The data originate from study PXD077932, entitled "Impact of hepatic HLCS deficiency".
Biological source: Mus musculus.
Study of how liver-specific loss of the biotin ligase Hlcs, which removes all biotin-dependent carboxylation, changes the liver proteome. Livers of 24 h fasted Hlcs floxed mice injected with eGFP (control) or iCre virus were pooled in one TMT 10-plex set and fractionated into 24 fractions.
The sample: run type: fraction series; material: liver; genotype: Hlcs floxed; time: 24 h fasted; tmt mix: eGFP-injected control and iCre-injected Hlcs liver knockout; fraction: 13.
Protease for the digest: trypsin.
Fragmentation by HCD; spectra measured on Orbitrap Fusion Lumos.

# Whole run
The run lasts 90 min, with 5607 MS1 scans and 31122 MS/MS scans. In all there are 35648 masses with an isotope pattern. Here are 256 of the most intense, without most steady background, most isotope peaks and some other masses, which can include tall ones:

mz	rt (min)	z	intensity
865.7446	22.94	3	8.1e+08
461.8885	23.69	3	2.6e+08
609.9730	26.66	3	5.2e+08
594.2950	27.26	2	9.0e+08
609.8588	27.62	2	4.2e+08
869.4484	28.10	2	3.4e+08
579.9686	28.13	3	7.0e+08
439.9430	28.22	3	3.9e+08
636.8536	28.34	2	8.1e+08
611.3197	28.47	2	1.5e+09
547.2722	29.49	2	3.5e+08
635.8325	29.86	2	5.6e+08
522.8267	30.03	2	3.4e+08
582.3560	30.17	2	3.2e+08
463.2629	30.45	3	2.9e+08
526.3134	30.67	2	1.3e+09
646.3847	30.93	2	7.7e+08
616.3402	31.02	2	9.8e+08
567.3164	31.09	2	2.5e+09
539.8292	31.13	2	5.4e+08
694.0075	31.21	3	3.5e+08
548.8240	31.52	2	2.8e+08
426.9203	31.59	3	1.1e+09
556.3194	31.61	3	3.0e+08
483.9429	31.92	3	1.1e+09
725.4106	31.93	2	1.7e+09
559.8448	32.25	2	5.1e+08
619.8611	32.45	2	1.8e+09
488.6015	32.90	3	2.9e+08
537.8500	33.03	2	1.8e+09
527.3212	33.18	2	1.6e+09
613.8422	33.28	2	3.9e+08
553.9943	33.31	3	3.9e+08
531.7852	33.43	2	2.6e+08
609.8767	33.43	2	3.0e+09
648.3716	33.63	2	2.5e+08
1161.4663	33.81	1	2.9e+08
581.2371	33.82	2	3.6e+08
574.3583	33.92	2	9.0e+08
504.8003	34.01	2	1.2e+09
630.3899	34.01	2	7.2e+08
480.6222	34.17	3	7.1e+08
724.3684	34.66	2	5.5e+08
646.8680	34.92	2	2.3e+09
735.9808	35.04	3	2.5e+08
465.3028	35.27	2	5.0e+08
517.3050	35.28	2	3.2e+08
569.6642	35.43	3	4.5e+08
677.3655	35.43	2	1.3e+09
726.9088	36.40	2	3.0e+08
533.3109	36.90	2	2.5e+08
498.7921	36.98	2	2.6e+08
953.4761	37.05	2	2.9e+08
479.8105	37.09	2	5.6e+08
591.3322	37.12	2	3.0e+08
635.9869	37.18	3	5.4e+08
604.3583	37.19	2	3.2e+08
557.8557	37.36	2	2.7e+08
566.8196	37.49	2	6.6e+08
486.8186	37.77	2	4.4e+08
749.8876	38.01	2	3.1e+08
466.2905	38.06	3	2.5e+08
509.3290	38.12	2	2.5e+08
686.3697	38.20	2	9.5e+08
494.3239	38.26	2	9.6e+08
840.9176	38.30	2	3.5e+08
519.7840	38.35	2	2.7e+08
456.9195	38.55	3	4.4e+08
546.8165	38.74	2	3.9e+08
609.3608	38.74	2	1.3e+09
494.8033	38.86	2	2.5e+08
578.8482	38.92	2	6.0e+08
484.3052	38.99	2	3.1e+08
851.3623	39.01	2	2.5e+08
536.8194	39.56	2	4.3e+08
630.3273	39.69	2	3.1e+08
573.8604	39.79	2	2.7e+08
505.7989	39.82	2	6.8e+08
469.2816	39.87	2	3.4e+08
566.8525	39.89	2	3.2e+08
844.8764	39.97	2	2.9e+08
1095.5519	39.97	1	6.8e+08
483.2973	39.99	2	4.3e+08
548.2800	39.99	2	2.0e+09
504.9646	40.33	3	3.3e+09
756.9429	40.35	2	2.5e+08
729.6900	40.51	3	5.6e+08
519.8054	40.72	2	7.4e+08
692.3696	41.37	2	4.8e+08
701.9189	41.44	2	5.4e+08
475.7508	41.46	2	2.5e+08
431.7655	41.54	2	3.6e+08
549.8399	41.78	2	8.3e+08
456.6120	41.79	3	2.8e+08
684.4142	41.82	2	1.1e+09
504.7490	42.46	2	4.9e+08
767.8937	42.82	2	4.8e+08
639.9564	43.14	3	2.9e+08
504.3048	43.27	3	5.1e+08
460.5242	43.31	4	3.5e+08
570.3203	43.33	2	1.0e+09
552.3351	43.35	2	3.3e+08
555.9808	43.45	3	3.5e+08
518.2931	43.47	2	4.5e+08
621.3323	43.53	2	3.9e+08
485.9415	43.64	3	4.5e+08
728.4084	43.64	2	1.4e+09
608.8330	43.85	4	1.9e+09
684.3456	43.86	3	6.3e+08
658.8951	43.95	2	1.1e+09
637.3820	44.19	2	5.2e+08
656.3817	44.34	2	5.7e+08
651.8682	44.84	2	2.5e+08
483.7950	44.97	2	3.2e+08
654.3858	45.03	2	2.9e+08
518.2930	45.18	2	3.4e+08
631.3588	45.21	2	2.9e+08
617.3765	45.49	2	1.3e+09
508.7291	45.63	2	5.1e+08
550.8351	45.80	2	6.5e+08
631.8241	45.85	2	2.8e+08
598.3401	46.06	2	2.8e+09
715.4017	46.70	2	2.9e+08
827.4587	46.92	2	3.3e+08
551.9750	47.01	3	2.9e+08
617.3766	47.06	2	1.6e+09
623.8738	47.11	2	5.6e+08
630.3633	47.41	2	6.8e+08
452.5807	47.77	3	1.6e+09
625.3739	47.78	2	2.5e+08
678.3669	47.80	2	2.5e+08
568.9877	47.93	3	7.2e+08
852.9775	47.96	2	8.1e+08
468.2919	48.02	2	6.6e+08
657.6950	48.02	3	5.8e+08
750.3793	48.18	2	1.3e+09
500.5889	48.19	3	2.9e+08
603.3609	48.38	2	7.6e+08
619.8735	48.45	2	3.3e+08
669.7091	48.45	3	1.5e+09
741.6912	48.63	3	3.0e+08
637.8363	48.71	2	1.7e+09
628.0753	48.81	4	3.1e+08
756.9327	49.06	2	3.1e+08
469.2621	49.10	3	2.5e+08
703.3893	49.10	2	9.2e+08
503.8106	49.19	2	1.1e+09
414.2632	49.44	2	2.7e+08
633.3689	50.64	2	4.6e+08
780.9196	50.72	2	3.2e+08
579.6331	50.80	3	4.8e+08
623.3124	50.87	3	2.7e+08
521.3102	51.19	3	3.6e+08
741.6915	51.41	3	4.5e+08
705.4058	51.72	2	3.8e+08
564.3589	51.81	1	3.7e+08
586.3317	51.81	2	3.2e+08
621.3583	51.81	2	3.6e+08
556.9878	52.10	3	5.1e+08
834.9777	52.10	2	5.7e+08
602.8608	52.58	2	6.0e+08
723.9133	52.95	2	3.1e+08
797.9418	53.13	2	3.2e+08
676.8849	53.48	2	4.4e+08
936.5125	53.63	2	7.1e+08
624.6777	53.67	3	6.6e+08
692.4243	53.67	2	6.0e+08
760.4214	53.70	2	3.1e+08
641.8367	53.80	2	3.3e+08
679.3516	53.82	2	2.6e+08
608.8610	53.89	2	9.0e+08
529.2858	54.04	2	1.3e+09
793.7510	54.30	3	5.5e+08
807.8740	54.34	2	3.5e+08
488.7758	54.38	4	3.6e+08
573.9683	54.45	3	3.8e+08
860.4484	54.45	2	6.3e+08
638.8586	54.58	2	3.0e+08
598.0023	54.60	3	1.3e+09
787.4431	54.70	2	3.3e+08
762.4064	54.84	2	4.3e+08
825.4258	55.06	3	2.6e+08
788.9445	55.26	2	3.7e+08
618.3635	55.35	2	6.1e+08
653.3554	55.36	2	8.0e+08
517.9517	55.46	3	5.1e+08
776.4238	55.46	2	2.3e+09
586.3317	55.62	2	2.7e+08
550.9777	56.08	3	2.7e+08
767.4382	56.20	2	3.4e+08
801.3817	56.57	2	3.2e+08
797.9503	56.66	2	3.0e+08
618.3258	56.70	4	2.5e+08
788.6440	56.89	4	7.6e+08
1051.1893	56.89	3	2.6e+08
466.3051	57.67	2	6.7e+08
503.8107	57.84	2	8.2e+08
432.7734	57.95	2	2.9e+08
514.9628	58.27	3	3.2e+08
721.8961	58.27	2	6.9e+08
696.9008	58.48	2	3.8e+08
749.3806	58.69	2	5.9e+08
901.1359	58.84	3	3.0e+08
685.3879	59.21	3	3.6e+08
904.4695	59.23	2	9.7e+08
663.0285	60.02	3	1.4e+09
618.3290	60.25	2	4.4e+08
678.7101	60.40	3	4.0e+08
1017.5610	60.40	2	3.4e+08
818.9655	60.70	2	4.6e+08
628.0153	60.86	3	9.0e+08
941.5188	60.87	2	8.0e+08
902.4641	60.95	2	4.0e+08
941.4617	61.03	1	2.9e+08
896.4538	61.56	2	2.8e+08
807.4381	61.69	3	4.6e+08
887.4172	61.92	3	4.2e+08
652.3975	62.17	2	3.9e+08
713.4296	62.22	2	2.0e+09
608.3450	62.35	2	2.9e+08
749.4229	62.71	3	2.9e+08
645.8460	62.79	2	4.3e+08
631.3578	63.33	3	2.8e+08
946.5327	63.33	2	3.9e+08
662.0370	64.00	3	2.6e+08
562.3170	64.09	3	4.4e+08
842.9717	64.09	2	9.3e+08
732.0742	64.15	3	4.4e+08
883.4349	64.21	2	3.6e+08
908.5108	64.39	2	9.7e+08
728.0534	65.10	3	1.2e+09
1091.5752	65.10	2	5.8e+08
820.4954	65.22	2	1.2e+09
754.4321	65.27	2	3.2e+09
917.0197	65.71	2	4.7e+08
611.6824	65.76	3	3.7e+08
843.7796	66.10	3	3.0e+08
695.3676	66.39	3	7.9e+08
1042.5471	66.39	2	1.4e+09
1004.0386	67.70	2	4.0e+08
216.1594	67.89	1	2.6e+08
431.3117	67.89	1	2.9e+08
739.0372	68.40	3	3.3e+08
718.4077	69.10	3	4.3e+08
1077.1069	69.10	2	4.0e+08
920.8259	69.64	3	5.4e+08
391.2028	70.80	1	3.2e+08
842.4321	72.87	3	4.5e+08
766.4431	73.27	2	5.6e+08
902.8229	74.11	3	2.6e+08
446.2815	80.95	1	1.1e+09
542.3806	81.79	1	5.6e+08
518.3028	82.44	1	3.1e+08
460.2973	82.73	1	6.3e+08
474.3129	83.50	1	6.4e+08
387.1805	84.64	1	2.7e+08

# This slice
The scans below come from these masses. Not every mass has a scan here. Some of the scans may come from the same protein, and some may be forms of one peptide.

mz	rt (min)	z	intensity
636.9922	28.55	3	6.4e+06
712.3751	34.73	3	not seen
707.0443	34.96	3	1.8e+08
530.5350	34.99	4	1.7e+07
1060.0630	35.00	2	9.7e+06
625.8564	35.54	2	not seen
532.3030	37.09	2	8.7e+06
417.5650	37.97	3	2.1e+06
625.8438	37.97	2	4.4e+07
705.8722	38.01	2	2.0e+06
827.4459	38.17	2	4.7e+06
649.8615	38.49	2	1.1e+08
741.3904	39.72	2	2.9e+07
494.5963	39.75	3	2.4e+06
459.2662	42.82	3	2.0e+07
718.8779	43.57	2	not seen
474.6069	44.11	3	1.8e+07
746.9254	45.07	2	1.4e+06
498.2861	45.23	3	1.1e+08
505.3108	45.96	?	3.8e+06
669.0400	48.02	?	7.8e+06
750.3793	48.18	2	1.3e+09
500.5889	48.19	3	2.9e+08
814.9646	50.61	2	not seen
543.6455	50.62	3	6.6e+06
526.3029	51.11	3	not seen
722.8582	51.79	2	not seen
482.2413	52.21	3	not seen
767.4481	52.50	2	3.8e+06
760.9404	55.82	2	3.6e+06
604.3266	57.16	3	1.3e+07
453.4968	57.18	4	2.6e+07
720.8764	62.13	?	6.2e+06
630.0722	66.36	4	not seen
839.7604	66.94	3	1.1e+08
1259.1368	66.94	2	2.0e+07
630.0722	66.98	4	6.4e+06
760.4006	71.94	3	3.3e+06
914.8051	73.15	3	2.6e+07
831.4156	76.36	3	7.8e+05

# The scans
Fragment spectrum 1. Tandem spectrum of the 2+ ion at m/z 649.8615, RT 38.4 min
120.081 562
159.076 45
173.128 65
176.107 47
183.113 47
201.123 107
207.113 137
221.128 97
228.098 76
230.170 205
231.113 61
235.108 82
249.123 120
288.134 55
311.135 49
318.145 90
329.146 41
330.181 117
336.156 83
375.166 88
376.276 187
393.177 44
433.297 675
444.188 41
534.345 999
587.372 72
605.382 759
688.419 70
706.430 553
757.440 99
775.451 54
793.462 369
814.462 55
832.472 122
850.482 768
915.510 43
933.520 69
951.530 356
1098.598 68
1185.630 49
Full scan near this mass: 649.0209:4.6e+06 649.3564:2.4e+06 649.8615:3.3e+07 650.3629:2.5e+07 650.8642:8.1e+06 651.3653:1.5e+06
Annotation:
y3	534.345
y7	850.482
y4	605.382
y2	433.297
imm(F)	120.081
y5	706.430
y6	793.462
y8	951.530
intact tag	230.170
y1	376.276
int(SF-CO)	207.113
y7-H2O	832.472
int(FT)	249.123
b3-H2O	330.181
b2	201.123
int(FT-CO)	221.128
int(SFT-H2O)	318.145
int(SFT)	336.156
int(SF)	235.108
y4-H2O	587.372
y5-H2O	688.419
y8-H2O	933.520
y9	1098.598
a2	173.128
int(FT-H2O)	231.113
y6-H2O	775.451
y10	1185.630
b2-H2O	183.113
int(TG)	159.076
int(SFTG)	393.177
Shortlist:
1. ISFTGSTATGK[TMT6plex] (0.99)

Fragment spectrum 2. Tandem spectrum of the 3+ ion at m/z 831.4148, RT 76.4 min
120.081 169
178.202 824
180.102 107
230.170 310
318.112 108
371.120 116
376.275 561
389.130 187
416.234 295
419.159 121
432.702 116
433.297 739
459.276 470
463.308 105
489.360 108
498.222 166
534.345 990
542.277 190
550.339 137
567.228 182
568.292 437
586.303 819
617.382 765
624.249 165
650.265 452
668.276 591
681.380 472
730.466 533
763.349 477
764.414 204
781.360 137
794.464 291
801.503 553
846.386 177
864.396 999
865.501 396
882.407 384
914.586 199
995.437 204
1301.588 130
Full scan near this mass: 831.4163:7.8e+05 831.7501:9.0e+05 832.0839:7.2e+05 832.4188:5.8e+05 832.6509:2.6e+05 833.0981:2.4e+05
Annotation:
b6-H2O	864.396
y3	534.345
y4-CH4SO	617.382
y2	433.297
b4	668.276
y1	376.275
y6-CH4SO	801.503
y5-CH4SO	730.466
b5-H2O	763.349
y4	681.380
b4-H2O	650.265
y6	865.501
b6	882.407
intact tag	230.170
b2	416.234
y5	794.464
b7-H2O	995.437
y7-CH4SO	914.586
int(ADSD)	389.130
b3	567.228
b5	781.360
int(TMAD)	419.159
int(MAD)	318.112
Shortlist:
1. [TMT6plex]-ADC[Trioxidation]TITMADSDLLALM[Oxidation]TGK[TMT6plex] (0.90)

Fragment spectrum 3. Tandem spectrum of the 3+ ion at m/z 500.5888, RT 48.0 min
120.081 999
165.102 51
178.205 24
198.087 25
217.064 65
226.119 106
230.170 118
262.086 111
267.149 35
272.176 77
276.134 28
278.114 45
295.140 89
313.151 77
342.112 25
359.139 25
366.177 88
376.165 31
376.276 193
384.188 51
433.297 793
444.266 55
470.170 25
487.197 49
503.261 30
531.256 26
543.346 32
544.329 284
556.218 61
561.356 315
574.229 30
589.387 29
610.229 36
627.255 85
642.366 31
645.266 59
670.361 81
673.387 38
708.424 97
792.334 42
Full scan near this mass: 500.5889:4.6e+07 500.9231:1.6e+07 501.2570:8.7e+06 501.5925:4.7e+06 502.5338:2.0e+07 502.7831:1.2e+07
Annotation:
imm(F)	120.081
y2	433.297
y3	561.356
y3-NH3	544.329
y1	376.276
intact tag	230.170
b2	262.086
int(PQ)	226.119
y4	708.424
b3-CH4SO	295.140
b6-H2O	627.255
int(PQS)	313.151
b5-H2O	556.218
b6	645.266
int(PQSA)	384.188
b4	487.197
b7	792.334
y3-H2O	543.346
b5	574.229
int(FQ)	276.134
int(PQSAF)	531.256
b2-CH4SO	198.087
b3-NH3	342.112
b3	359.139
b4-NH3	470.170
Shortlist:
1. M[Oxidation]NPQSAFFQGK[TMT6plex] (0.99)

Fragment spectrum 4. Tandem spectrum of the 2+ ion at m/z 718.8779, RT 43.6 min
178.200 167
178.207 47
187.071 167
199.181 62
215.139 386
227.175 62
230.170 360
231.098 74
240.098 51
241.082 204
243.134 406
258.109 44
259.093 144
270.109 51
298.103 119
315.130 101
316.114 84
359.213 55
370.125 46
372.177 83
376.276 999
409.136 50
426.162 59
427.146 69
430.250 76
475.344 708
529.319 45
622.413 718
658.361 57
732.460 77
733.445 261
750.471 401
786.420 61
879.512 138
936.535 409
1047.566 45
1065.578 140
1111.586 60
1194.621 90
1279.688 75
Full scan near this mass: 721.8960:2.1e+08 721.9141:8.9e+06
Annotation:
y1	376.276
y3	622.413
y2	475.344
y6	936.535
b2	243.134
y4	750.471
a2	215.139
intact tag	230.170
y4-NH3	733.445
int(EE-H2O)	241.082
int(EG)	187.071
int(EE)	259.093
y7	1065.578
y5	879.512
int(EEG-H2O)	298.103
int(GEQ)	315.130
y8	1194.621
int(EEG)	316.114
b3	372.177
y4-H2O	732.460
int(EE-CO)	231.098
int(EQ-H2O)	240.098
y7-H2O	1047.566
int(EQ)	258.109
Shortlist:
1. LEEEGEQFVK[TMT6plex] (0.99)

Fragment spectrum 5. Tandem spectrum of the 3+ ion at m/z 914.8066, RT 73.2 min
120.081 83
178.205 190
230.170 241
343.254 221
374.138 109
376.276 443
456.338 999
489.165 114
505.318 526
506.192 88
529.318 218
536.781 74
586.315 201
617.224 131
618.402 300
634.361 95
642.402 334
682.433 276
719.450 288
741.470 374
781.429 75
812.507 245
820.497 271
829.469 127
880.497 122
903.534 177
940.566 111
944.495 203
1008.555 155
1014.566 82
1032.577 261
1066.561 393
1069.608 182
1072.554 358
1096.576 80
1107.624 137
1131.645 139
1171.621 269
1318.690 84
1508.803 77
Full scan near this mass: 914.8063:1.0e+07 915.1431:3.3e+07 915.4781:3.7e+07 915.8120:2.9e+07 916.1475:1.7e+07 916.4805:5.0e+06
Annotation:
y2	505.318
y1	376.276
y7	1066.561
b5	741.470
b4	642.402
b6	812.507
intact tag	230.170
b3	529.318
b8	1069.608
b7	940.566
y3	634.361
imm(F)	120.081
y4	781.429
Shortlist:
1. [TMT6plex]-AVEIVAQEM[Oxidation]MTDLPSTFEEK[TMT6plex] (0.55)
2. [TMT6plex]-AVEIVAQEMM[Oxidation]TDLPSTFEEK[TMT6plex] (0.45)
Positional isomers that this scan does not fully resolve.
Probably co-isolated: [TMT6plex]-LIPEM[Oxidation]DQVFTEVEM[Oxidation]TTLEK[TMT6plex], charge 3, m/z 915.14; its peaks: b2 456.338, y3 618.402, b4 682.433, y4 719.450, y5 820.497, b5 829.469, b6 944.495, b7 1072.554, y7 1096.576, b8 1171.621, b9 1318.690

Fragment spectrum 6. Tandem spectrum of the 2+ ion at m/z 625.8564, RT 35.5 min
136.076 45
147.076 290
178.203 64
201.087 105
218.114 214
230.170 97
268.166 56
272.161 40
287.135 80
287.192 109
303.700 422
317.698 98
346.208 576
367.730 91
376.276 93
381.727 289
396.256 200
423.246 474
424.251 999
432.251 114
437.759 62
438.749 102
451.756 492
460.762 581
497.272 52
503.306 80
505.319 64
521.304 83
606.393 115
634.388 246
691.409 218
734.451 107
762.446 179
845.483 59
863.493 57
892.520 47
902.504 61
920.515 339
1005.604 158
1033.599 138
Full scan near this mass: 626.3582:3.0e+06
Annotation:
b2	424.251
b8++	460.762
b5++	346.208
b8-H2O++	451.756
b7-H2O++	423.246
b8	920.515
y1	147.076
b6++	381.727
b4	634.388
b5	691.409
y2	218.114
a2	396.256
b6	762.446
a9	1005.604
b9	1033.599
a4	606.393
b7++	432.251
b1	287.192
a6	734.451
y2-NH3	201.087
intact tag	230.170
b3	521.304
int(GATG)	287.135
b8-H2O	902.504
b7-H2O	845.483
b7	863.493
int(PLG)	268.166
int(PLGATG)	497.272
a8	892.520
int(TGL)	272.161
Shortlist:
1. [TMT6plex]-GHPLGATGLAQ (0.99)

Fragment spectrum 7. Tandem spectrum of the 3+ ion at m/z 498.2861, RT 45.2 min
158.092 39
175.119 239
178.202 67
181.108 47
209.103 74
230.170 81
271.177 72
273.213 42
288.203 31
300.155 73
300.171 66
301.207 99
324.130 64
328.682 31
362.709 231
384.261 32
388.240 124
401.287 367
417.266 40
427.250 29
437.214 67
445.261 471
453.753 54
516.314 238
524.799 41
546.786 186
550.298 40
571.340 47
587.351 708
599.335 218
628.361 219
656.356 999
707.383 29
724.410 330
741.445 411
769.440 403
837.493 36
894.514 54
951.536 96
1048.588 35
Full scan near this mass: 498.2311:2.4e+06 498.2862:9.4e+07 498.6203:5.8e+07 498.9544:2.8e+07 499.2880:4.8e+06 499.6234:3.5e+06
Annotation:
b6	656.356
y5	587.351
b3	445.261
a7	741.445
b7	769.440
y3	401.287
y6	724.410
y1	175.119
y4	516.314
y6++	362.709
a6	628.361
b5	599.335
b10++	546.786
b2	388.240
b1	301.207
y9	951.536
intact tag	230.170
int(HA)	209.103
int(ADL)	300.155
y2-NH3	271.177
int(LHAD)	437.214
int(HAD)	324.130
b8++	453.753
y8	894.514
int(HA-CO)	181.108
a5	571.340
a1	273.213
y10++	524.799
a3	417.266
y1-NH3	158.092
y7	837.493
y10	1048.588
y3-NH3	384.261
y2	288.203
b3-H2O	427.250
y6-NH3	707.383
Shortlist:
1. [TMT6plex]-ASGPGGLHADLLR (0.99)

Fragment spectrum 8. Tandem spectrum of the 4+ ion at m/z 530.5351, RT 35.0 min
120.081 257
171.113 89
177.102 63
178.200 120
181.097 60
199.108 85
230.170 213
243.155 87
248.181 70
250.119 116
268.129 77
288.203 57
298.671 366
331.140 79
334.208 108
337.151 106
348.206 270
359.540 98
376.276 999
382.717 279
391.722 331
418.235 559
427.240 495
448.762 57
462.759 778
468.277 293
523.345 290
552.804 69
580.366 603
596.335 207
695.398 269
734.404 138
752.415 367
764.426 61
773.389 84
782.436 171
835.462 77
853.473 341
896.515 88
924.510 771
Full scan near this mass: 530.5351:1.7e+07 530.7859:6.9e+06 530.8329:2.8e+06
Annotation:
y1	376.276
b7++	462.759
b7	924.510
y3	580.366
b6-H2O++	418.235
b6++	427.240
y5	752.415
b3++	298.671
b6	853.473
b5++	391.722
b2	468.277
y2	523.345
b5-H2O++	382.717
b4++	348.206
b4	695.398
imm(F)	120.081
intact tag	230.170
b3	596.335
b5	782.436
y5-H2O	734.404
int(PT-CO)	171.113
a7	896.515
int(PT)	199.108
b6-H2O	835.462
b9-H2O++	552.804
b5-H2O	764.426
int(PT-H2O)	181.097
Shortlist:
1. [TMT6plex]-THQVSAAPTSSAGDGFK[TMT6plex] (0.99)

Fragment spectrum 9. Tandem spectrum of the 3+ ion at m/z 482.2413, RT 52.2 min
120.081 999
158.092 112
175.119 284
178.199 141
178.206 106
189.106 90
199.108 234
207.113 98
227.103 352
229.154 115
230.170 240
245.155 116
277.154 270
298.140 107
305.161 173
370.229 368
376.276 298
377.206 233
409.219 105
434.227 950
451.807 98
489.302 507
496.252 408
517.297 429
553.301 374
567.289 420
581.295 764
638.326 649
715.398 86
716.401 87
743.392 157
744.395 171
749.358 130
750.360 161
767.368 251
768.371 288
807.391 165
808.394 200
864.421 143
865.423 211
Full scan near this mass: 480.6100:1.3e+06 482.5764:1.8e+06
Annotation:
imm(F)	120.081
b2	434.227
b3	581.295
y6	638.326
b3-CH4SO	517.297
y5	567.289
y4	496.252
a3	553.301
b2-CH4SO	370.229
int(PE)	227.103
y1	175.119
y7	767.368
intact tag	230.170
int(PE-CO)	199.108
b1	377.206
y2-NH3	305.161
b5	807.391
b5-CH4SO	743.392
y8	864.421
y7-H2O	749.358
y1-NH3	158.092
int(PEA)	298.140
y3	409.219
Shortlist:
1. [TMT6plex]-M[Oxidation]GFPEAASSFR (0.99)

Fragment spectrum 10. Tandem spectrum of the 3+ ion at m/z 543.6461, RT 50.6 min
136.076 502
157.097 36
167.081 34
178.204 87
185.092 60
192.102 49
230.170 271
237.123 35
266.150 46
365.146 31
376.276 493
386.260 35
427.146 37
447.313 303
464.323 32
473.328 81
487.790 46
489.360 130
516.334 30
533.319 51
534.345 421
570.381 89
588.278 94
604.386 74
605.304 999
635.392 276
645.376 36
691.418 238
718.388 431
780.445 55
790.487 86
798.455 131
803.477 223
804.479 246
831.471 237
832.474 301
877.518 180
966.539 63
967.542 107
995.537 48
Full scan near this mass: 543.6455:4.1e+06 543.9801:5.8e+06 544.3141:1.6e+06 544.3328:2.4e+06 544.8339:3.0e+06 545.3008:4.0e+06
Annotation:
b5	605.304
imm(Y)	136.076
y1	376.276
b6	718.388
y3	534.345
y2	447.313
y4	635.392
intact tag	230.170
b7	831.471
a7	803.477
y5	798.455
b5-NH3	588.278
y5-H2O	780.445
y3-H2O	516.334
Shortlist:
1. RIYGDIIYTSAK[TMT6plex] (0.99)

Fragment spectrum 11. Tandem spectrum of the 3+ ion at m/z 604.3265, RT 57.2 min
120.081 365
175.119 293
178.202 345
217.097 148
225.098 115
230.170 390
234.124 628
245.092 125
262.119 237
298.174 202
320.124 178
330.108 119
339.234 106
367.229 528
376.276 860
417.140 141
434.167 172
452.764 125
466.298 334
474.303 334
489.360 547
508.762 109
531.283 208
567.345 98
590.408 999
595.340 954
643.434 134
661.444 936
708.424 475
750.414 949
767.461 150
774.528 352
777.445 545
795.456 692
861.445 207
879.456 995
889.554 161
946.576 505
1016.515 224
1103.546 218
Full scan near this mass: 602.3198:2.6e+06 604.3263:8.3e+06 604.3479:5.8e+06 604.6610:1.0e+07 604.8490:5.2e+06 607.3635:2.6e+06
Annotation:
y7	879.456
b3	595.340
y6	750.414
b5	795.456
b5-H2O	777.445
b1	367.229
b4	708.424
intact tag	230.170
imm(F)	120.081
b2	466.298
y4	474.303
y1	175.119
y8	1016.515
y9	1103.546
b7++	531.283
y7-H2O	861.445
b3++	298.174
a5	767.461
int(SH)	225.098
y8++	508.762
a1	339.234
a3	567.345
Shortlist:
1. [TMT6plex]-HVELSHEFESLVR (0.99)

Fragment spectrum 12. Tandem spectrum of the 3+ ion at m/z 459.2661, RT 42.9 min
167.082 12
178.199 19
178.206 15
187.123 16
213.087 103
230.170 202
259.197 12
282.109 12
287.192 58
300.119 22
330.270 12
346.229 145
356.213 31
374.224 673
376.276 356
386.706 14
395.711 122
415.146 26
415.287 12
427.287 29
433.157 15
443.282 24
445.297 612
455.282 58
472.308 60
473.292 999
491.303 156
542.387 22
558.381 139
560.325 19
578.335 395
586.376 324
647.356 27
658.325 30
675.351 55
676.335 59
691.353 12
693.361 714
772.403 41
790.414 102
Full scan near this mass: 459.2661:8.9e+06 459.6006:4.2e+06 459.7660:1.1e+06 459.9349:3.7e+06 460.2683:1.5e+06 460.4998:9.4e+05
Annotation:
b3	473.292
y4	693.361
b2	374.224
a3	445.297
y3	578.335
y1	376.276
b4	586.376
intact tag	230.170
y2	491.303
a2	346.229
a4	558.381
y5++	395.711
int(PN[Deamidated])	213.087
y5	790.414
y4-NH3	676.335
b1	287.192
b3-H2O	455.282
y4-H2O	675.351
y5-H2O	772.403
b2-H2O	356.213
int(PN[Deamidated]SD)	415.146
int(PN[Deamidated]S)	300.119
y3-H2O	560.325
y5-H2O++	386.706
int(PN[Deamidated]S-H2O)	282.109
a1	259.197
Shortlist:
1. [TMT6plex]-GSVLPN[Deamidated]SDK[TMT6plex] (0.99)

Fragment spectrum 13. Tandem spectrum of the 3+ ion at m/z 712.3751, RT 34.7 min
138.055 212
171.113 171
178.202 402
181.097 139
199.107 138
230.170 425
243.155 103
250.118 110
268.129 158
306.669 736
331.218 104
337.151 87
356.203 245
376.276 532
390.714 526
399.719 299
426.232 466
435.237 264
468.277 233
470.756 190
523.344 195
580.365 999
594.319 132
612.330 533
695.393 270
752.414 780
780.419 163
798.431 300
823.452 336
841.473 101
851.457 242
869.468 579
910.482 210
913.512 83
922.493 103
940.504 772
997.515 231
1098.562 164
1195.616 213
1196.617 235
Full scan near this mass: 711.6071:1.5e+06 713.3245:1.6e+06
Compared with scan 8, the neutral mass is about 15.99 Da heavier. Shared peaks include that scan's y1, y2, y3 and y5. Shifted by that mass, divided by the ion's charge: scan 8's b3 to 612.330, b3++ to 306.669, b4++ to 356.203, b5 to 798.431, b5++ to 399.719.
Annotation:
y3	580.365
y5	752.414
b7	940.504
b3++	306.669
b6	869.468
b3	612.330
y1	376.276
b5-H2O++	390.714
b6-H2O++	426.232
intact tag	230.170
y6	823.452
b5	798.431
b5++	399.719
y4	695.393
b6++	435.237
b4++	356.203
b6-H2O	851.457
y10 isotope	1196.617
y8	997.515
y10	1195.616
y7	910.482
y2	523.344
b7++	470.756
int(PT-CO)	171.113
y9	1098.562
b5-H2O	780.419
int(PT-H2O)	181.097
int(PT)	199.107
b3-H2O	594.319
b1	331.218
b7-H2O	922.493
a6	841.473
Shortlist:
1. [TMT6plex]-TH[Oxidation]QVSAAPTSSAGDGFK[TMT6plex] (0.50)

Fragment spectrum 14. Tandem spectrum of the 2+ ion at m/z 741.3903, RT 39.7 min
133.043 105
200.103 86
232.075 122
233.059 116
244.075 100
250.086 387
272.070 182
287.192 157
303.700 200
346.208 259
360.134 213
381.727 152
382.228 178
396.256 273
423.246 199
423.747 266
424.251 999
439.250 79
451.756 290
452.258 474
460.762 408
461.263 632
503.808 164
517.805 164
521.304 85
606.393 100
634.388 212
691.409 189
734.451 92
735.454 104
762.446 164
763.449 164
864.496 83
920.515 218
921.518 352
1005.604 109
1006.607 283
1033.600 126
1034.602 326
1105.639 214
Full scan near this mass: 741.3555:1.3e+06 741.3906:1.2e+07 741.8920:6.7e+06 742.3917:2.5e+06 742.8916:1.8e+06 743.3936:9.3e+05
Compared with scan 6, this peptide measures about 231.07 Da heavier. The peaks in common include scan 6's b3, b4, b5, b6, b6++, b8, b8++ and b9.
Annotation:
b2	424.251
b8++	460.762
y2	250.086
b8-H2O++	451.756
a2	396.256
b8	920.515
y3-H2O	360.134
b4	634.388
b7-H2O++	423.246
b5	691.409
b6	762.446
b1	287.192
b6++	381.727
b9	1033.600
y2-H2O	232.075
a9	1005.604
imm(C(cam))	133.043
a4	606.393
a6	734.451
int(AQ)	200.103
b3	521.304
Shortlist:
1. [TMT6plex]-GHPLGATGLAQC[Carbamidomethyl]A (0.99)

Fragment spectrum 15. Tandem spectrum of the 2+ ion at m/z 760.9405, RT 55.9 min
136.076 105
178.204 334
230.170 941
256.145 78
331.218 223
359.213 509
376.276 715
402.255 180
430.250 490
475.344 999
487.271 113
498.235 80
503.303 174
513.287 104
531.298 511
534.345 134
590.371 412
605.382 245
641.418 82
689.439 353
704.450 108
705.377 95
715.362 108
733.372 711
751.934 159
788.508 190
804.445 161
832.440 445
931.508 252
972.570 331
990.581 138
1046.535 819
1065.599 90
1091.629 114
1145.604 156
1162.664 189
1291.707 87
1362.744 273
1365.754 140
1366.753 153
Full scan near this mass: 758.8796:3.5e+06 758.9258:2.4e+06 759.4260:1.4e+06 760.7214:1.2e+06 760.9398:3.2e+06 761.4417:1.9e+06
Annotation:
y2	475.344
intact tag	230.170
b7	1046.535
y1	376.276
b4	733.372
b3	531.298
b1	359.213
b2	430.250
b5	832.440
y3	590.371
y4	689.439
y6-H2O	972.570
b6	931.508
a1	331.218
y5	788.508
y8	1162.664
a2	402.255
a3	503.303
a5	804.445
p-H2O++	751.934
b8	1145.604
y6	990.581
y7	1091.629
b4-H2O	715.362
b3-H2O	513.287
a4	705.377
Shortlist:
1. [TMT6plex]-EATW[Oxidation]VVDVK[TMT6plex] (0.90)

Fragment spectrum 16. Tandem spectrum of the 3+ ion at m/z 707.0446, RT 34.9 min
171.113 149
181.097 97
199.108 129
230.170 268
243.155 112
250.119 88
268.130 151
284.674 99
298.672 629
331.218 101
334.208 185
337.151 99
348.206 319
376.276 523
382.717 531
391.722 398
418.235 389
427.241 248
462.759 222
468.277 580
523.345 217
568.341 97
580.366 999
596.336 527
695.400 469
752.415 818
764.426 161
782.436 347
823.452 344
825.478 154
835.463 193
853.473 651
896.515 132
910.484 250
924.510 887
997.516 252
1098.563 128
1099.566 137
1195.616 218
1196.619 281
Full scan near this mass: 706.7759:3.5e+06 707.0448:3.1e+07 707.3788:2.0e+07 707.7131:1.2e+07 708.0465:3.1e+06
The same neutral mass as scan 8, at another charge and at about the same time. Recurring here: that scan's b6, b6++, b7, b7++, y1, y2, y3 and y5.
Annotation:
y3	580.366
b7	924.510
y5	752.415
b6	853.473
b3++	298.672
b2	468.277
b5-H2O++	382.717
b3	596.336
y1	376.276
b4	695.400
b5++	391.722
b6-H2O++	418.235
b5	782.436
y6	823.452
b4++	348.206
y10 isotope	1196.619
intact tag	230.170
y8	997.516
y7	910.484
b6++	427.241
b7++	462.759
y10	1195.616
y2	523.345
b6-H2O	835.463
b5-H2O	764.426
a6	825.478
int(PT-CO)	171.113
y9 isotope	1099.566
a7	896.515
int(PT)	199.108
y9	1098.563
b1	331.218
a3	568.341
int(PT-H2O)	181.097
Shortlist:
1. [TMT6plex]-THQVSAAPTSSAGDGFK[TMT6plex] (0.99)

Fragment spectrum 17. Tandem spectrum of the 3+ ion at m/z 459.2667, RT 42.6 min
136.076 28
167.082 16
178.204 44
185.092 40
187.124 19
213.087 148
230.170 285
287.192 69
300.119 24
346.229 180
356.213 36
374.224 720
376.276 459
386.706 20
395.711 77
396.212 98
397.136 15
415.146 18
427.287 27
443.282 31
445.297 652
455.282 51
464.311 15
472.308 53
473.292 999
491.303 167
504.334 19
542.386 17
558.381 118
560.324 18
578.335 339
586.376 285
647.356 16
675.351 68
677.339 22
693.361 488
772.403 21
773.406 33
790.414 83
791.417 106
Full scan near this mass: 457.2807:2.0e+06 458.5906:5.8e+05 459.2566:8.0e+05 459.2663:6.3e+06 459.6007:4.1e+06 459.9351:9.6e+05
Same precursor as scan 12 and at about the same time. Shared peaks include that scan's b3, b4, y1, y2, y3, y4, y5 and y5++.
Annotation:
b3	473.292
b2	374.224
a3	445.297
y4	693.361
y1	376.276
y3	578.335
intact tag	230.170
b4	586.376
a2	346.229
y2	491.303
int(PN[Deamidated])	213.087
a4	558.381
y5	790.414
y5++	395.711
b1	287.192
y4-H2O	675.351
b3-H2O	455.282
int(PN[Deamidated]-CO)	185.092
b2-H2O	356.213
int(PN[Deamidated]S)	300.119
y5-H2O	772.403
y5-H2O++	386.706
y3-H2O	560.324
int(PN[Deamidated]SD)	415.146
Shortlist:
1. [TMT6plex]-GSVLPN[Deamidated]SDK[TMT6plex] (0.99)

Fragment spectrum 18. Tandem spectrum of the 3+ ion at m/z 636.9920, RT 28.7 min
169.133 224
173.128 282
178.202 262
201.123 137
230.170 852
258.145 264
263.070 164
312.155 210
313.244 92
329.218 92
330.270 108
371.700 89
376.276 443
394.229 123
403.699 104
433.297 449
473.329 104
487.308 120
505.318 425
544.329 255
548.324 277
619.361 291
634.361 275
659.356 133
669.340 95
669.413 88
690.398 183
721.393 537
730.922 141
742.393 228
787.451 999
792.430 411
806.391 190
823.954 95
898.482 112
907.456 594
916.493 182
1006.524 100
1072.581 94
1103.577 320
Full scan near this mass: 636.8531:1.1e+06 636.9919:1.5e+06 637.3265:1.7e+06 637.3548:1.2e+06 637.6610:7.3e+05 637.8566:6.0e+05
Annotation:
intact tag	230.170
y6	907.456
y4	721.393
y1	376.276
y2	505.318
y5	792.430
y8	1103.577
y3	634.361
int(GEK[TMT6plex])	544.329
b5-CH4SO	742.393
int(PVD)	312.155
b5	806.391
b2	263.070
y9++	730.922
int(DGEK[TMT6plex])	659.356
y2-H2O	487.308
b5++	403.699
y7	1006.524
y11++	823.954
int(K[TMT6plex]PVD)	669.413
Shortlist:
1. M[Oxidation]DGEK[TMT6plex]PVDASEEK[TMT6plex] (0.99)

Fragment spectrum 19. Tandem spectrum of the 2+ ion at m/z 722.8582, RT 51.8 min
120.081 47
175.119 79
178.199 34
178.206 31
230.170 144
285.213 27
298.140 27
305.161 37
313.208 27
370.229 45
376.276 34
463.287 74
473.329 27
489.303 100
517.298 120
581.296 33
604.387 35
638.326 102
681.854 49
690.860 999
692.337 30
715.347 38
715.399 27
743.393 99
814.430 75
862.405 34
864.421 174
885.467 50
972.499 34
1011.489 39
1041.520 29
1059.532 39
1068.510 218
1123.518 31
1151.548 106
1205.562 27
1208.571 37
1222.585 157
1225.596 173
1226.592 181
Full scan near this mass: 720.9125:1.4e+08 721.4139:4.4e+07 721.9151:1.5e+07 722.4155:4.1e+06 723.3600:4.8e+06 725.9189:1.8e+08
Same neutral mass as scan 9, in a different charge state and at about the same time. Shared peaks include scan 9's b3, y1, y6 and y8.
Annotation:
p-CH4SO++	690.860
y10	1068.510
y8	864.421
intact tag	230.170
b3-CH4SO	517.298
y6	638.326
b5-CH4SO	743.393
y1	175.119
b6-CH4SO	814.430
b7-CH4SO	885.467
imm(F)	120.081
b2-CH4SO	370.229
b9-CH4SO	1059.532
y9	1011.489
y2-NH3	305.161
b8-CH4SO	972.499
b3	581.296
int(PEA)	298.140
Shortlist:
1. [TMT6plex]-M[Oxidation]GFPEAASSFR (0.99)

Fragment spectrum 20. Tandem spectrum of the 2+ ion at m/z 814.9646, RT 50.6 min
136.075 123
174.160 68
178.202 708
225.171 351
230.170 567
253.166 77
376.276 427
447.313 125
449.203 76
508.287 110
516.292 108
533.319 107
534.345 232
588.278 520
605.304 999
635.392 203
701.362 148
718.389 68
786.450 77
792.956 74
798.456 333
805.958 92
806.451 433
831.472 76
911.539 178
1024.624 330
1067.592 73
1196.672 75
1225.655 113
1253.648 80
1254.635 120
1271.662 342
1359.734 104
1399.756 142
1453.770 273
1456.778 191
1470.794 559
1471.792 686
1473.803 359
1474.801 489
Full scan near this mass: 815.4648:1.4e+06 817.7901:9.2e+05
Same neutral mass as scan 10, at another charge and at about the same time. Recurring here: scan 10's b5, b6, b7, y1, y2, y3, y4 and y5.
Annotation:
b5	605.304
intact tag	230.170
b5-NH3	588.278
p-NH3++	806.451
y1	376.276
y5	798.456
y7	1024.624
y3	534.345
y4	635.392
y6	911.539
b6-NH3	701.362
y2	447.313
imm(Y)	136.075
a11	1225.655
y10	1359.734
p-H2O++	805.958
b11	1253.648
b2-NH3	253.166
int(IYGD)	449.203
b7	831.472
y9	1196.672
b6	718.389
Shortlist:
1. RIYGDIIYTSAK[TMT6plex] (0.99)

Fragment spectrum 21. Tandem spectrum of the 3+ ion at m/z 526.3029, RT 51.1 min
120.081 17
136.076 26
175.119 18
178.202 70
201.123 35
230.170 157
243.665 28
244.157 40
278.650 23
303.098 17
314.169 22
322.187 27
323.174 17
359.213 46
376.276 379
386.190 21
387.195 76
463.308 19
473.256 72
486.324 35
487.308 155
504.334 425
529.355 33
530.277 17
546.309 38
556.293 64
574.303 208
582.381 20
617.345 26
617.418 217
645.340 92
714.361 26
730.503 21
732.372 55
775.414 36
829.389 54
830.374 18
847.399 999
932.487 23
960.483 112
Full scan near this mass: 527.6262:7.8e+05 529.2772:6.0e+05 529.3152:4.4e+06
Annotation:
b6	847.399
y2	504.334
y1	376.276
y3	617.418
b3	574.303
intact tag	230.170
y2-NH3	487.308
b7	960.483
b4	645.340
b2	473.256
b3-H2O	556.293
b5	732.372
b6-H2O	829.389
b1	359.213
y2-NH3++	244.157
a3	546.309
y2-H2O	486.324
a4	617.345
b5-H2O	714.361
a7	932.487
y4	730.503
b6-NH3	830.374
Shortlist:
1. [TMT6plex]-ENTASDILQK[TMT6plex] (0.99)

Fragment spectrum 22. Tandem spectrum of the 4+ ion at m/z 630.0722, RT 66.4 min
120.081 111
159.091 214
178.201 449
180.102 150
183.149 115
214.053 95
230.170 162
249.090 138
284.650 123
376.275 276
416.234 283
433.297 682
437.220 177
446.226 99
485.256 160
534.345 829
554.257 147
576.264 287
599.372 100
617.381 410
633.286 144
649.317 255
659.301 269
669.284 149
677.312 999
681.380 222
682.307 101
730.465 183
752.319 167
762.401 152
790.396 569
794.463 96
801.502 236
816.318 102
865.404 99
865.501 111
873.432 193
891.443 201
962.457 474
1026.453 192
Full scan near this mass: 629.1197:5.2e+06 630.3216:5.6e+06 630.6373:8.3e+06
Compared with scan 2, the neutral mass is about 25.04 Da heavier. Shared peaks include scan 2's b2, y1, y2, y3, y4, y5 and y6.
Annotation:
b4	677.312
y3	534.345
y2	433.297
b5	790.396
y4-CH4SO	617.381
b3	576.264
b2	416.234
y1	376.275
b4-H2O	659.301
a4	649.317
y6-CH4SO	801.502
y4	681.380
b6	891.443
b6-H2O	873.432
y5-CH4SO	730.465
intact tag	230.170
a5	762.401
int(TM[Oxidation])	249.090
y6	865.501
y5	794.463
Shortlist:
1. [TMT6plex]-ADC[Carbamidomethyl]TITM[Oxidation]ADSDLLALM[Oxidation]TGK[TMT6plex] (0.99)

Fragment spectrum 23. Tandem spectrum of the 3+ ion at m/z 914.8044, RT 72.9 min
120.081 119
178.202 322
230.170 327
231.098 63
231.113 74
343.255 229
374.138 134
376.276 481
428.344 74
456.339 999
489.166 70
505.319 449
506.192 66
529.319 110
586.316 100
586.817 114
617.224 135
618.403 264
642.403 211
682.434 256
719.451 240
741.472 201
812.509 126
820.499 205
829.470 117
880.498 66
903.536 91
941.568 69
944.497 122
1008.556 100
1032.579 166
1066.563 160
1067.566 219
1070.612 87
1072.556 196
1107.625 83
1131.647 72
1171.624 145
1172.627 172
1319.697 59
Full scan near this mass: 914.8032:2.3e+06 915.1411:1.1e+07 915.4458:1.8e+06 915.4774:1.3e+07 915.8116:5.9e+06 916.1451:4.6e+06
Annotation:
y1	376.276
y2	505.319
intact tag	230.170
b4	642.403
b5	741.472
y7	1066.563
b6	812.509
imm(F)	120.081
b3	529.319
Shortlist:
1. [TMT6plex]-AVEIVAQEM[Oxidation]MTDLPSTFEEK[TMT6plex] (0.50)
2. [TMT6plex]-AVEIVAQEMM[Oxidation]TDLPSTFEEK[TMT6plex] (0.40)
Positional isomers that this scan does not fully resolve.
Probably co-isolated: [TMT6plex]-LIPEM[Oxidation]DQVFTEVEM[Oxidation]TTLEK[TMT6plex], charge 3, m/z 915.14; its peaks: b2 456.339, y3 618.403, b4 682.434, y4 719.451, y5 820.499, b5 829.470, b6 944.497, b7 1072.556, b8 1171.624

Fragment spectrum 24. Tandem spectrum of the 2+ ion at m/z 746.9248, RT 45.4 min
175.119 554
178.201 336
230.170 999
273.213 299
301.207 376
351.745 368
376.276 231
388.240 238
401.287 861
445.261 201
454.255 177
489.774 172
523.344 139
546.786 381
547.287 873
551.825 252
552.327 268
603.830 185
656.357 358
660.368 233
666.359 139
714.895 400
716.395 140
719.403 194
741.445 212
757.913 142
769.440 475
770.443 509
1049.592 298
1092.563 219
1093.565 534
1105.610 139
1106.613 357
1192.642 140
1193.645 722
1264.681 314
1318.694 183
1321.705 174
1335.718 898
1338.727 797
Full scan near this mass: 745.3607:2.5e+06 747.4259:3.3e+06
Same neutral mass as scan 7, at another charge and at about the same time. The peaks in common include scan 7's b1, b2, b3, b6, b7, b10++, y1 and y3.
Annotation:
intact tag	230.170
y3	401.287
y1	175.119
b7	769.440
b10++	546.786
b1	301.207
b6	656.357
a1	273.213
b2	388.240
b10	1092.563
a7	741.445
b3	445.261
y12	1192.642
y11	1105.610
Shortlist:
1. [TMT6plex]-ASGPGGLHADLLR (0.99)

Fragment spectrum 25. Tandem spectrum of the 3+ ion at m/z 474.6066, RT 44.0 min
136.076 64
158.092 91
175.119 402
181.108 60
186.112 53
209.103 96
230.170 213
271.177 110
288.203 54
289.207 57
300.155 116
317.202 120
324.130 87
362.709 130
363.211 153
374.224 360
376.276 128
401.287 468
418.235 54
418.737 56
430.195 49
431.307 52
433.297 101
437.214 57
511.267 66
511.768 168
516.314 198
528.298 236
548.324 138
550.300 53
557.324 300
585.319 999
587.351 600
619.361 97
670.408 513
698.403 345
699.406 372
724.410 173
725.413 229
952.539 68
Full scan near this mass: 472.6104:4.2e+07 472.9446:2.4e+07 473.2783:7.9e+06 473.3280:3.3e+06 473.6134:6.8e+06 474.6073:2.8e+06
Relative to scan 24, the neutral mass is about 71.04 Da lighter. Recurring here: that scan's y1 and y3. Shifted by that mass, divided by the ion's charge: scan 24's b2 to 317.202 (b1 here), b3 to 374.224 (b2 here), b6 to 585.319 (b5 here), b7 to 698.403 (b6 here), b10++ to 511.267 (b9++ here).
Annotation:
b5	585.319
y5	587.351
a6	670.408
y3	401.287
y1	175.119
b2	374.224
b6	698.403
a5	557.324
b4	528.298
intact tag	230.170
y4	516.314
y6	724.410
y6++	362.709
b1	317.202
int(ADL)	300.155
y2-NH3	271.177
int(HA)	209.103
y1-NH3	158.092
int(HAD)	324.130
b9++	511.267
int(HA-CO)	181.108
int(LHAD)	437.214
a1	289.207
b7++ isotope	418.737
b7++	418.235
y2	288.203
Shortlist:
1. [TMT6plex]-SGPGGLHADLLR (0.99)

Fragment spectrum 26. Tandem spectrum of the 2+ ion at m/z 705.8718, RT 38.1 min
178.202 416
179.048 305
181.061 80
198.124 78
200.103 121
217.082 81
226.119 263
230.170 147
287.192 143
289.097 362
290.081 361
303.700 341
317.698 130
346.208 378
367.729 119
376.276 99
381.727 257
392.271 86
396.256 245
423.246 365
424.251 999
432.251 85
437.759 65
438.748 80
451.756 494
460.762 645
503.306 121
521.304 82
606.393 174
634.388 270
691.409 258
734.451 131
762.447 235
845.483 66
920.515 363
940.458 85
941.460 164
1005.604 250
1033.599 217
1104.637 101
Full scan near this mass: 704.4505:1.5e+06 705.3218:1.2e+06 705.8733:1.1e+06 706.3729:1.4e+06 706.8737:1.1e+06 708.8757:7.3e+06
Against scan 14, the neutral mass is about 71.04 Da lighter. Recurring here: that scan's b3, b4, b5, b6, b6++, b8, b8++ and b9. Shifted by that mass: that scan's y2 to 179.048 (y1 here).
Annotation:
b2	424.251
b8++	460.762
b8-H2O++	451.756
b7-H2O++	423.246
b8	920.515
y2-H2O	289.097
y2-NH3	290.081
y1	179.048
b4	634.388
b5	691.409
b6++	381.727
a9	1005.604
a2	396.256
b6	762.447
b9	1033.599
a4	606.393
intact tag	230.170
b1	287.192
a6	734.451
int(AQ)	200.103
b10	1104.637
b7++	432.251
b3	521.304
b7-H2O	845.483
Shortlist:
1. [TMT6plex]-GHPLGATGLAQC[Carbamidomethyl] (0.99)

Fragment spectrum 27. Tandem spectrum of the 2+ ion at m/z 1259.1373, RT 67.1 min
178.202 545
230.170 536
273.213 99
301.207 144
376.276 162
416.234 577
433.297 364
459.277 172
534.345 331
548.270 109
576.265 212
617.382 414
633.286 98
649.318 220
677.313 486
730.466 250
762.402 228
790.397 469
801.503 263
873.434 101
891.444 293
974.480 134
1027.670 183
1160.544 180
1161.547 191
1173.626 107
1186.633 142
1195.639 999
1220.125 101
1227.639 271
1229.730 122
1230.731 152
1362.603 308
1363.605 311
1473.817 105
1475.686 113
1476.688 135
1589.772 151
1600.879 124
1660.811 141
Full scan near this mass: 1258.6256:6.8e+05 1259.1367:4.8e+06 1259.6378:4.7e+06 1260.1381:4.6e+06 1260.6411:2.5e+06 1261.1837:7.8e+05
The same neutral mass as scan 22, in a different charge state. Shared peaks include scan 22's b2, b3, b4, b5, b6, y1, y2 and y3.
Annotation:
b2	416.234
intact tag	230.170
b4	677.313
b5	790.397
y4-CH4SO	617.382
y2	433.297
y3	534.345
b11-CH4SO isotope	1363.605
b11-CH4SO	1362.603
b6	891.444
y6-CH4SO	801.503
y5-CH4SO	730.466
a5	762.402
a4	649.318
b3	576.265
b9-CH4SO isotope	1161.547
y8-CH4SO	1027.670
b9-CH4SO	1160.544
y1	376.276
y10-CH4SO isotope	1230.731
b1	301.207
b12-CH4SO isotope	1476.688
b7-CH4SO	974.480
y10-CH4SO	1229.730
b12-CH4SO	1475.686
a3	548.270
b6-H2O	873.434
a1	273.213
Shortlist:
1. [TMT6plex]-ADC[Carbamidomethyl]TITM[Oxidation]ADSDLLALM[Oxidation]TGK[TMT6plex] (0.99)

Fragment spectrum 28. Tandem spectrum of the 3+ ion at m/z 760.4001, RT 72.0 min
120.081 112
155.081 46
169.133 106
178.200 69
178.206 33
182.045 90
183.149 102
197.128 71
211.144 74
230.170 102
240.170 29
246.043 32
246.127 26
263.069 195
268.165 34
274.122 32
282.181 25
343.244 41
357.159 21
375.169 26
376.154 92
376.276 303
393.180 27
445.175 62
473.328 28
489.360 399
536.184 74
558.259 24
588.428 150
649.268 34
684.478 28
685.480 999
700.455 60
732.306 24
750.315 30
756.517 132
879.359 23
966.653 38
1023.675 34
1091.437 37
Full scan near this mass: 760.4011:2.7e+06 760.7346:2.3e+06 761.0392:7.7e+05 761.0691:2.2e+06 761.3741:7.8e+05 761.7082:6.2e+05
Annotation:
y4	685.480
y2	489.360
y1	376.276
b2	263.069
y3	588.428
y5	756.517
imm(F)	120.081
int(PV-CO)	169.133
intact tag	230.170
int(PL-CO)	183.149
b3	376.154
int(PL)	211.144
b4	536.184
int(PV)	197.128
int(GP)	155.081
y4++	343.244
y7	966.653
b9-H2O	1091.437
y8	1023.675
int(GPL)	268.165
b5	649.268
int(LC[Carbamidomethyl])	274.122
b6	750.315
int(C[Carbamidomethyl]IT)	375.169
int(LC[Carbamidomethyl]-CO)	246.127
int(PLA)	282.181
b6-H2O	732.306
b7	879.359
int(C[Carbamidomethyl]IT-H2O)	357.159
Shortlist:
1. DM[Oxidation]LC[Carbamidomethyl]ITEETFGPLAPVIK[TMT6plex] (0.99)

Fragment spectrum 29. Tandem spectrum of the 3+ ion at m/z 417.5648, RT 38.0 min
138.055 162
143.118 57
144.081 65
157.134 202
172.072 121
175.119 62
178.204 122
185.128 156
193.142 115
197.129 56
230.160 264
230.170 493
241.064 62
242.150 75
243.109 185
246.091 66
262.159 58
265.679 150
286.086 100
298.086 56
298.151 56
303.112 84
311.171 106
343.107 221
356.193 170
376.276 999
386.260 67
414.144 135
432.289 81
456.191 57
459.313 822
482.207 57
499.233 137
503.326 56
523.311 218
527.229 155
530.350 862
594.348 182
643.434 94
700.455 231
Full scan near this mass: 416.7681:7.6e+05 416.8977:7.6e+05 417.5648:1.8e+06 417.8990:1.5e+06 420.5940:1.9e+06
Annotation:
y1	376.276
y3-CH4SO	530.350
y2-CH4SO	459.313
intact tag	230.170
y2-CH4SO++	230.160
y5-CH4SO	700.455
y2	523.311
a2	157.134
int(AGN)	243.109
y3	594.348
b4	356.193
b2	185.128
b6-NH3	527.229
y4-CH4SO	643.434
int(GNM)	303.112
b3	242.150
y2++	262.159
Shortlist:
1. IAGNMGLAM[Oxidation]K[TMT6plex] (0.99)

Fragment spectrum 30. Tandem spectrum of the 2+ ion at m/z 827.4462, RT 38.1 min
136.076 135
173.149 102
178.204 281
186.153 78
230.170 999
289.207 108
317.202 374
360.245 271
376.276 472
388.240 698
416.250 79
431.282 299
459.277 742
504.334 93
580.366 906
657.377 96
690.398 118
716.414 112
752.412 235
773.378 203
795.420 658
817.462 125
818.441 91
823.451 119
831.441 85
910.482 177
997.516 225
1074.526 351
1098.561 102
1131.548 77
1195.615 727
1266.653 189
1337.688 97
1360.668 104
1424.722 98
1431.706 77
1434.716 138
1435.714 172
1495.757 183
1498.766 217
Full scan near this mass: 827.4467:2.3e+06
Against scan 8, the neutral mass is about 465.23 Da lighter. The peaks in common include scan 8's y1, y3 and y5. Shifted by that mass: scan 8's b5 to 317.202 (b1 here), b6 to 388.240 (b2 here), b7 to 459.277 (b3 here).
Annotation:
intact tag	230.170
y3	580.366
b3	459.277
y10	1195.615
b2	388.240
y1	376.276
b1	317.202
b10	1074.526
a3	431.282
a2	360.245
y5	752.412
y8	997.516
y11	1266.653
y7	910.482
y6	823.451
a1	289.207
y9	1098.561
y12	1337.688
b5	657.377
p-H2O++	818.441
b7	831.441
b11	1131.548
Shortlist:
1. [TMT6plex]-SAAPTSSAGDGFK[TMT6plex] (0.99)

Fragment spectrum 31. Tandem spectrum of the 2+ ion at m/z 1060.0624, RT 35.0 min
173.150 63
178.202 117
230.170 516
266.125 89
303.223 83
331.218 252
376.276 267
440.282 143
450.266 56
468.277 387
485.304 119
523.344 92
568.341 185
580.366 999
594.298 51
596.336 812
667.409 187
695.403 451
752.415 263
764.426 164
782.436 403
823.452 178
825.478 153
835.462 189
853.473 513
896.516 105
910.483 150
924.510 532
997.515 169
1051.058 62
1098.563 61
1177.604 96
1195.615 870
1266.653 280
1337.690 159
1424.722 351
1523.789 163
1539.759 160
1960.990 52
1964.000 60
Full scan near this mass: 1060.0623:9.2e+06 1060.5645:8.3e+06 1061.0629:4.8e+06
Same neutral mass as scan 8, in a different charge state and at about the same time. Recurring here: that scan's b4, b5, b6, b7, y1, y2, y3 and y5.
Annotation:
y3	580.366
y10	1195.615
b3	596.336
b7	924.510
intact tag	230.170
b6	853.473
b4	695.403
b5	782.436
b2	468.277
b13	1424.722
y11	1266.653
y1	376.276
y5	752.415
b1	331.218
b6-H2O	835.462
a4	667.409
a3	568.341
y6	823.452
y8	997.515
b5-H2O	764.426
y14	1523.789
b14	1539.759
y12	1337.690
a6	825.478
y7	910.483
a2	440.282
a7	896.516
y10-H2O	1177.604
y2	523.344
int(HQ)	266.125
a1	303.223
p-H2O++	1051.058
y9	1098.563
b2-H2O	450.266
Shortlist:
1. [TMT6plex]-THQVSAAPTSSAGDGFK[TMT6plex] (0.99)

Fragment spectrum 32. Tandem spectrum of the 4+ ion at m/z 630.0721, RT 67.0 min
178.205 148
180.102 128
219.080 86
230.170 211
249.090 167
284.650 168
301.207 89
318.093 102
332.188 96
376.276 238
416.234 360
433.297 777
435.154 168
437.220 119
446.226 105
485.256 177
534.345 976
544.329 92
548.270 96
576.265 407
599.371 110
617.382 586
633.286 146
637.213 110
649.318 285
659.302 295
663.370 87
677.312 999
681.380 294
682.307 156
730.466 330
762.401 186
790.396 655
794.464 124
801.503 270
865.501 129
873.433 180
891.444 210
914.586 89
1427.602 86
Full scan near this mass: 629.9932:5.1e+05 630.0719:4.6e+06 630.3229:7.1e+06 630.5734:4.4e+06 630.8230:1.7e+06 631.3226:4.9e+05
Same precursor as scan 22. The peaks in common include scan 22's b5, b6, y1, y2, y3, y4, y5 and y6.
Annotation:
b4	677.312
y3	534.345
y2	433.297
b5	790.396
y4-CH4SO	617.382
b3	576.265
b2	416.234
y5-CH4SO	730.466
b4-H2O	659.302
y4	681.380
a4	649.318
y6-CH4SO	801.503
y1	376.276
intact tag	230.170
b6	891.444
a5	762.401
b6-H2O	873.433
int(TM[Oxidation]AD)	435.154
int(TM[Oxidation])	249.090
y6	865.501
y5	794.464
int(DSD)	318.093
a3	548.270
y4-H2O++	332.188
b1	301.207
y7-CH4SO	914.586
y4-H2O	663.370
int(M[Oxidation]A)	219.080
Shortlist:
1. [TMT6plex]-ADC[Carbamidomethyl]TITM[Oxidation]ADSDLLALM[Oxidation]TGK[TMT6plex] (0.99)

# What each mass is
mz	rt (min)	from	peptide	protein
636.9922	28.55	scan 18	M[Oxidation]DGEK[TMT6plex]PVDASEEK[TMT6plex]	Tars1
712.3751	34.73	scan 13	[TMT6plex]-TH[Oxidation]QVSAAPTSSAGDGFK[TMT6plex] (uncertain)	Scp2, if the peptide is right
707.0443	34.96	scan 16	[TMT6plex]-THQVSAAPTSSAGDGFK[TMT6plex]	Scp2
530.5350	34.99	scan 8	[TMT6plex]-THQVSAAPTSSAGDGFK[TMT6plex]	Scp2
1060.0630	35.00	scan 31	[TMT6plex]-THQVSAAPTSSAGDGFK[TMT6plex]	Scp2
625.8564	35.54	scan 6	[TMT6plex]-GHPLGATGLAQ	Scp2
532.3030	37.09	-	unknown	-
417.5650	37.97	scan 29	IAGNMGLAM[Oxidation]K[TMT6plex]	Scp2
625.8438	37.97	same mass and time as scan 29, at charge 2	IAGNMGLAM[Oxidation]K[TMT6plex]	Scp2
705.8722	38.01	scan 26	[TMT6plex]-GHPLGATGLAQC[Carbamidomethyl]	Scp2
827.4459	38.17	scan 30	[TMT6plex]-SAAPTSSAGDGFK[TMT6plex]	Scp2
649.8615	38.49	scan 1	ISFTGSTATGK[TMT6plex]	Aldh5a1
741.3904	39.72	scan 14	[TMT6plex]-GHPLGATGLAQC[Carbamidomethyl]A	Scp2
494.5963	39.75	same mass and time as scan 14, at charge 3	[TMT6plex]-GHPLGATGLAQC[Carbamidomethyl]A	Scp2
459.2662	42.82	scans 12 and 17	[TMT6plex]-GSVLPN[Deamidated]SDK[TMT6plex]	Scp2
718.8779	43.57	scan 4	LEEEGEQFVK[TMT6plex]	Scp2
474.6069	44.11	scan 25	[TMT6plex]-SGPGGLHADLLR	Aldh5a1
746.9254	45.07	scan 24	[TMT6plex]-ASGPGGLHADLLR	Aldh5a1
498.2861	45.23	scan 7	[TMT6plex]-ASGPGGLHADLLR	Aldh5a1
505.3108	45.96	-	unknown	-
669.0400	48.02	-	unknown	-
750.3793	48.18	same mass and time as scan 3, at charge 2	M[Oxidation]NPQSAFFQGK[TMT6plex]	Scp2
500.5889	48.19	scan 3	M[Oxidation]NPQSAFFQGK[TMT6plex]	Scp2
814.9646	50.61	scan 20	RIYGDIIYTSAK[TMT6plex]	Aldh5a1
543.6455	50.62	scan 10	RIYGDIIYTSAK[TMT6plex]	Aldh5a1
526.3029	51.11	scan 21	[TMT6plex]-ENTASDILQK[TMT6plex]	Dnajc11
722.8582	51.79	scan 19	[TMT6plex]-M[Oxidation]GFPEAASSFR	Scp2
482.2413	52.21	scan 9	[TMT6plex]-M[Oxidation]GFPEAASSFR	Scp2
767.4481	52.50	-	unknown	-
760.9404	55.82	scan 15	[TMT6plex]-EATW[Oxidation]VVDVK[TMT6plex]	Scp2
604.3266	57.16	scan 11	[TMT6plex]-HVELSHEFESLVR	Ddc
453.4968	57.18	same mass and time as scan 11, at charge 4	[TMT6plex]-HVELSHEFESLVR	Ddc
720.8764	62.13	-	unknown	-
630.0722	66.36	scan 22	[TMT6plex]-ADC[Carbamidomethyl]TITM[Oxidation]ADSDLLALM[Oxidation]TGK[TMT6plex]	Scp2
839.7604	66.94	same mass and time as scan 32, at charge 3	[TMT6plex]-ADC[Carbamidomethyl]TITM[Oxidation]ADSDLLALM[Oxidation]TGK[TMT6plex]	Scp2
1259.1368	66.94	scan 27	[TMT6plex]-ADC[Carbamidomethyl]TITM[Oxidation]ADSDLLALM[Oxidation]TGK[TMT6plex]	Scp2
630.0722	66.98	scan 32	[TMT6plex]-ADC[Carbamidomethyl]TITM[Oxidation]ADSDLLALM[Oxidation]TGK[TMT6plex]	Scp2
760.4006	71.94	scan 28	DM[Oxidation]LC[Carbamidomethyl]ITEETFGPLAPVIK[TMT6plex]	Aldh5a1
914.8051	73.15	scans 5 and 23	[TMT6plex]-AVEIVAQEM[Oxidation]MTDLPSTFEEK[TMT6plex] (site uncertain)	Scp2
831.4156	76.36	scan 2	[TMT6plex]-ADC[Trioxidation]TITMADSDLLALM[Oxidation]TGK[TMT6plex]	Scp2

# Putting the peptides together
- Scans 1, 7, 10, 20, 24, 25 and 28: 5 peptides of Succinate-semialdehyde dehydrogenase, mitochondrial (Aldh5a1, Q8BWF0). These scans cover residues 36-48, 161-172, 268-278 and 419-436 of its 523 residues.
- Scans 2, 3, 4, 5, 6, 8, 9, 12, 14, 15, 16, 17, 19, 22, 23, 26, 27, 29, 30, 31 and 32: 13 peptides of Sterol carrier protein 2 (Scp2, P32020). These scans cover residues 251-270, 354-366, 405-432, 444-453, 471-479, 483-491, 493-522 and 525-534 of its 547 residues. Scan 13 may belong here too.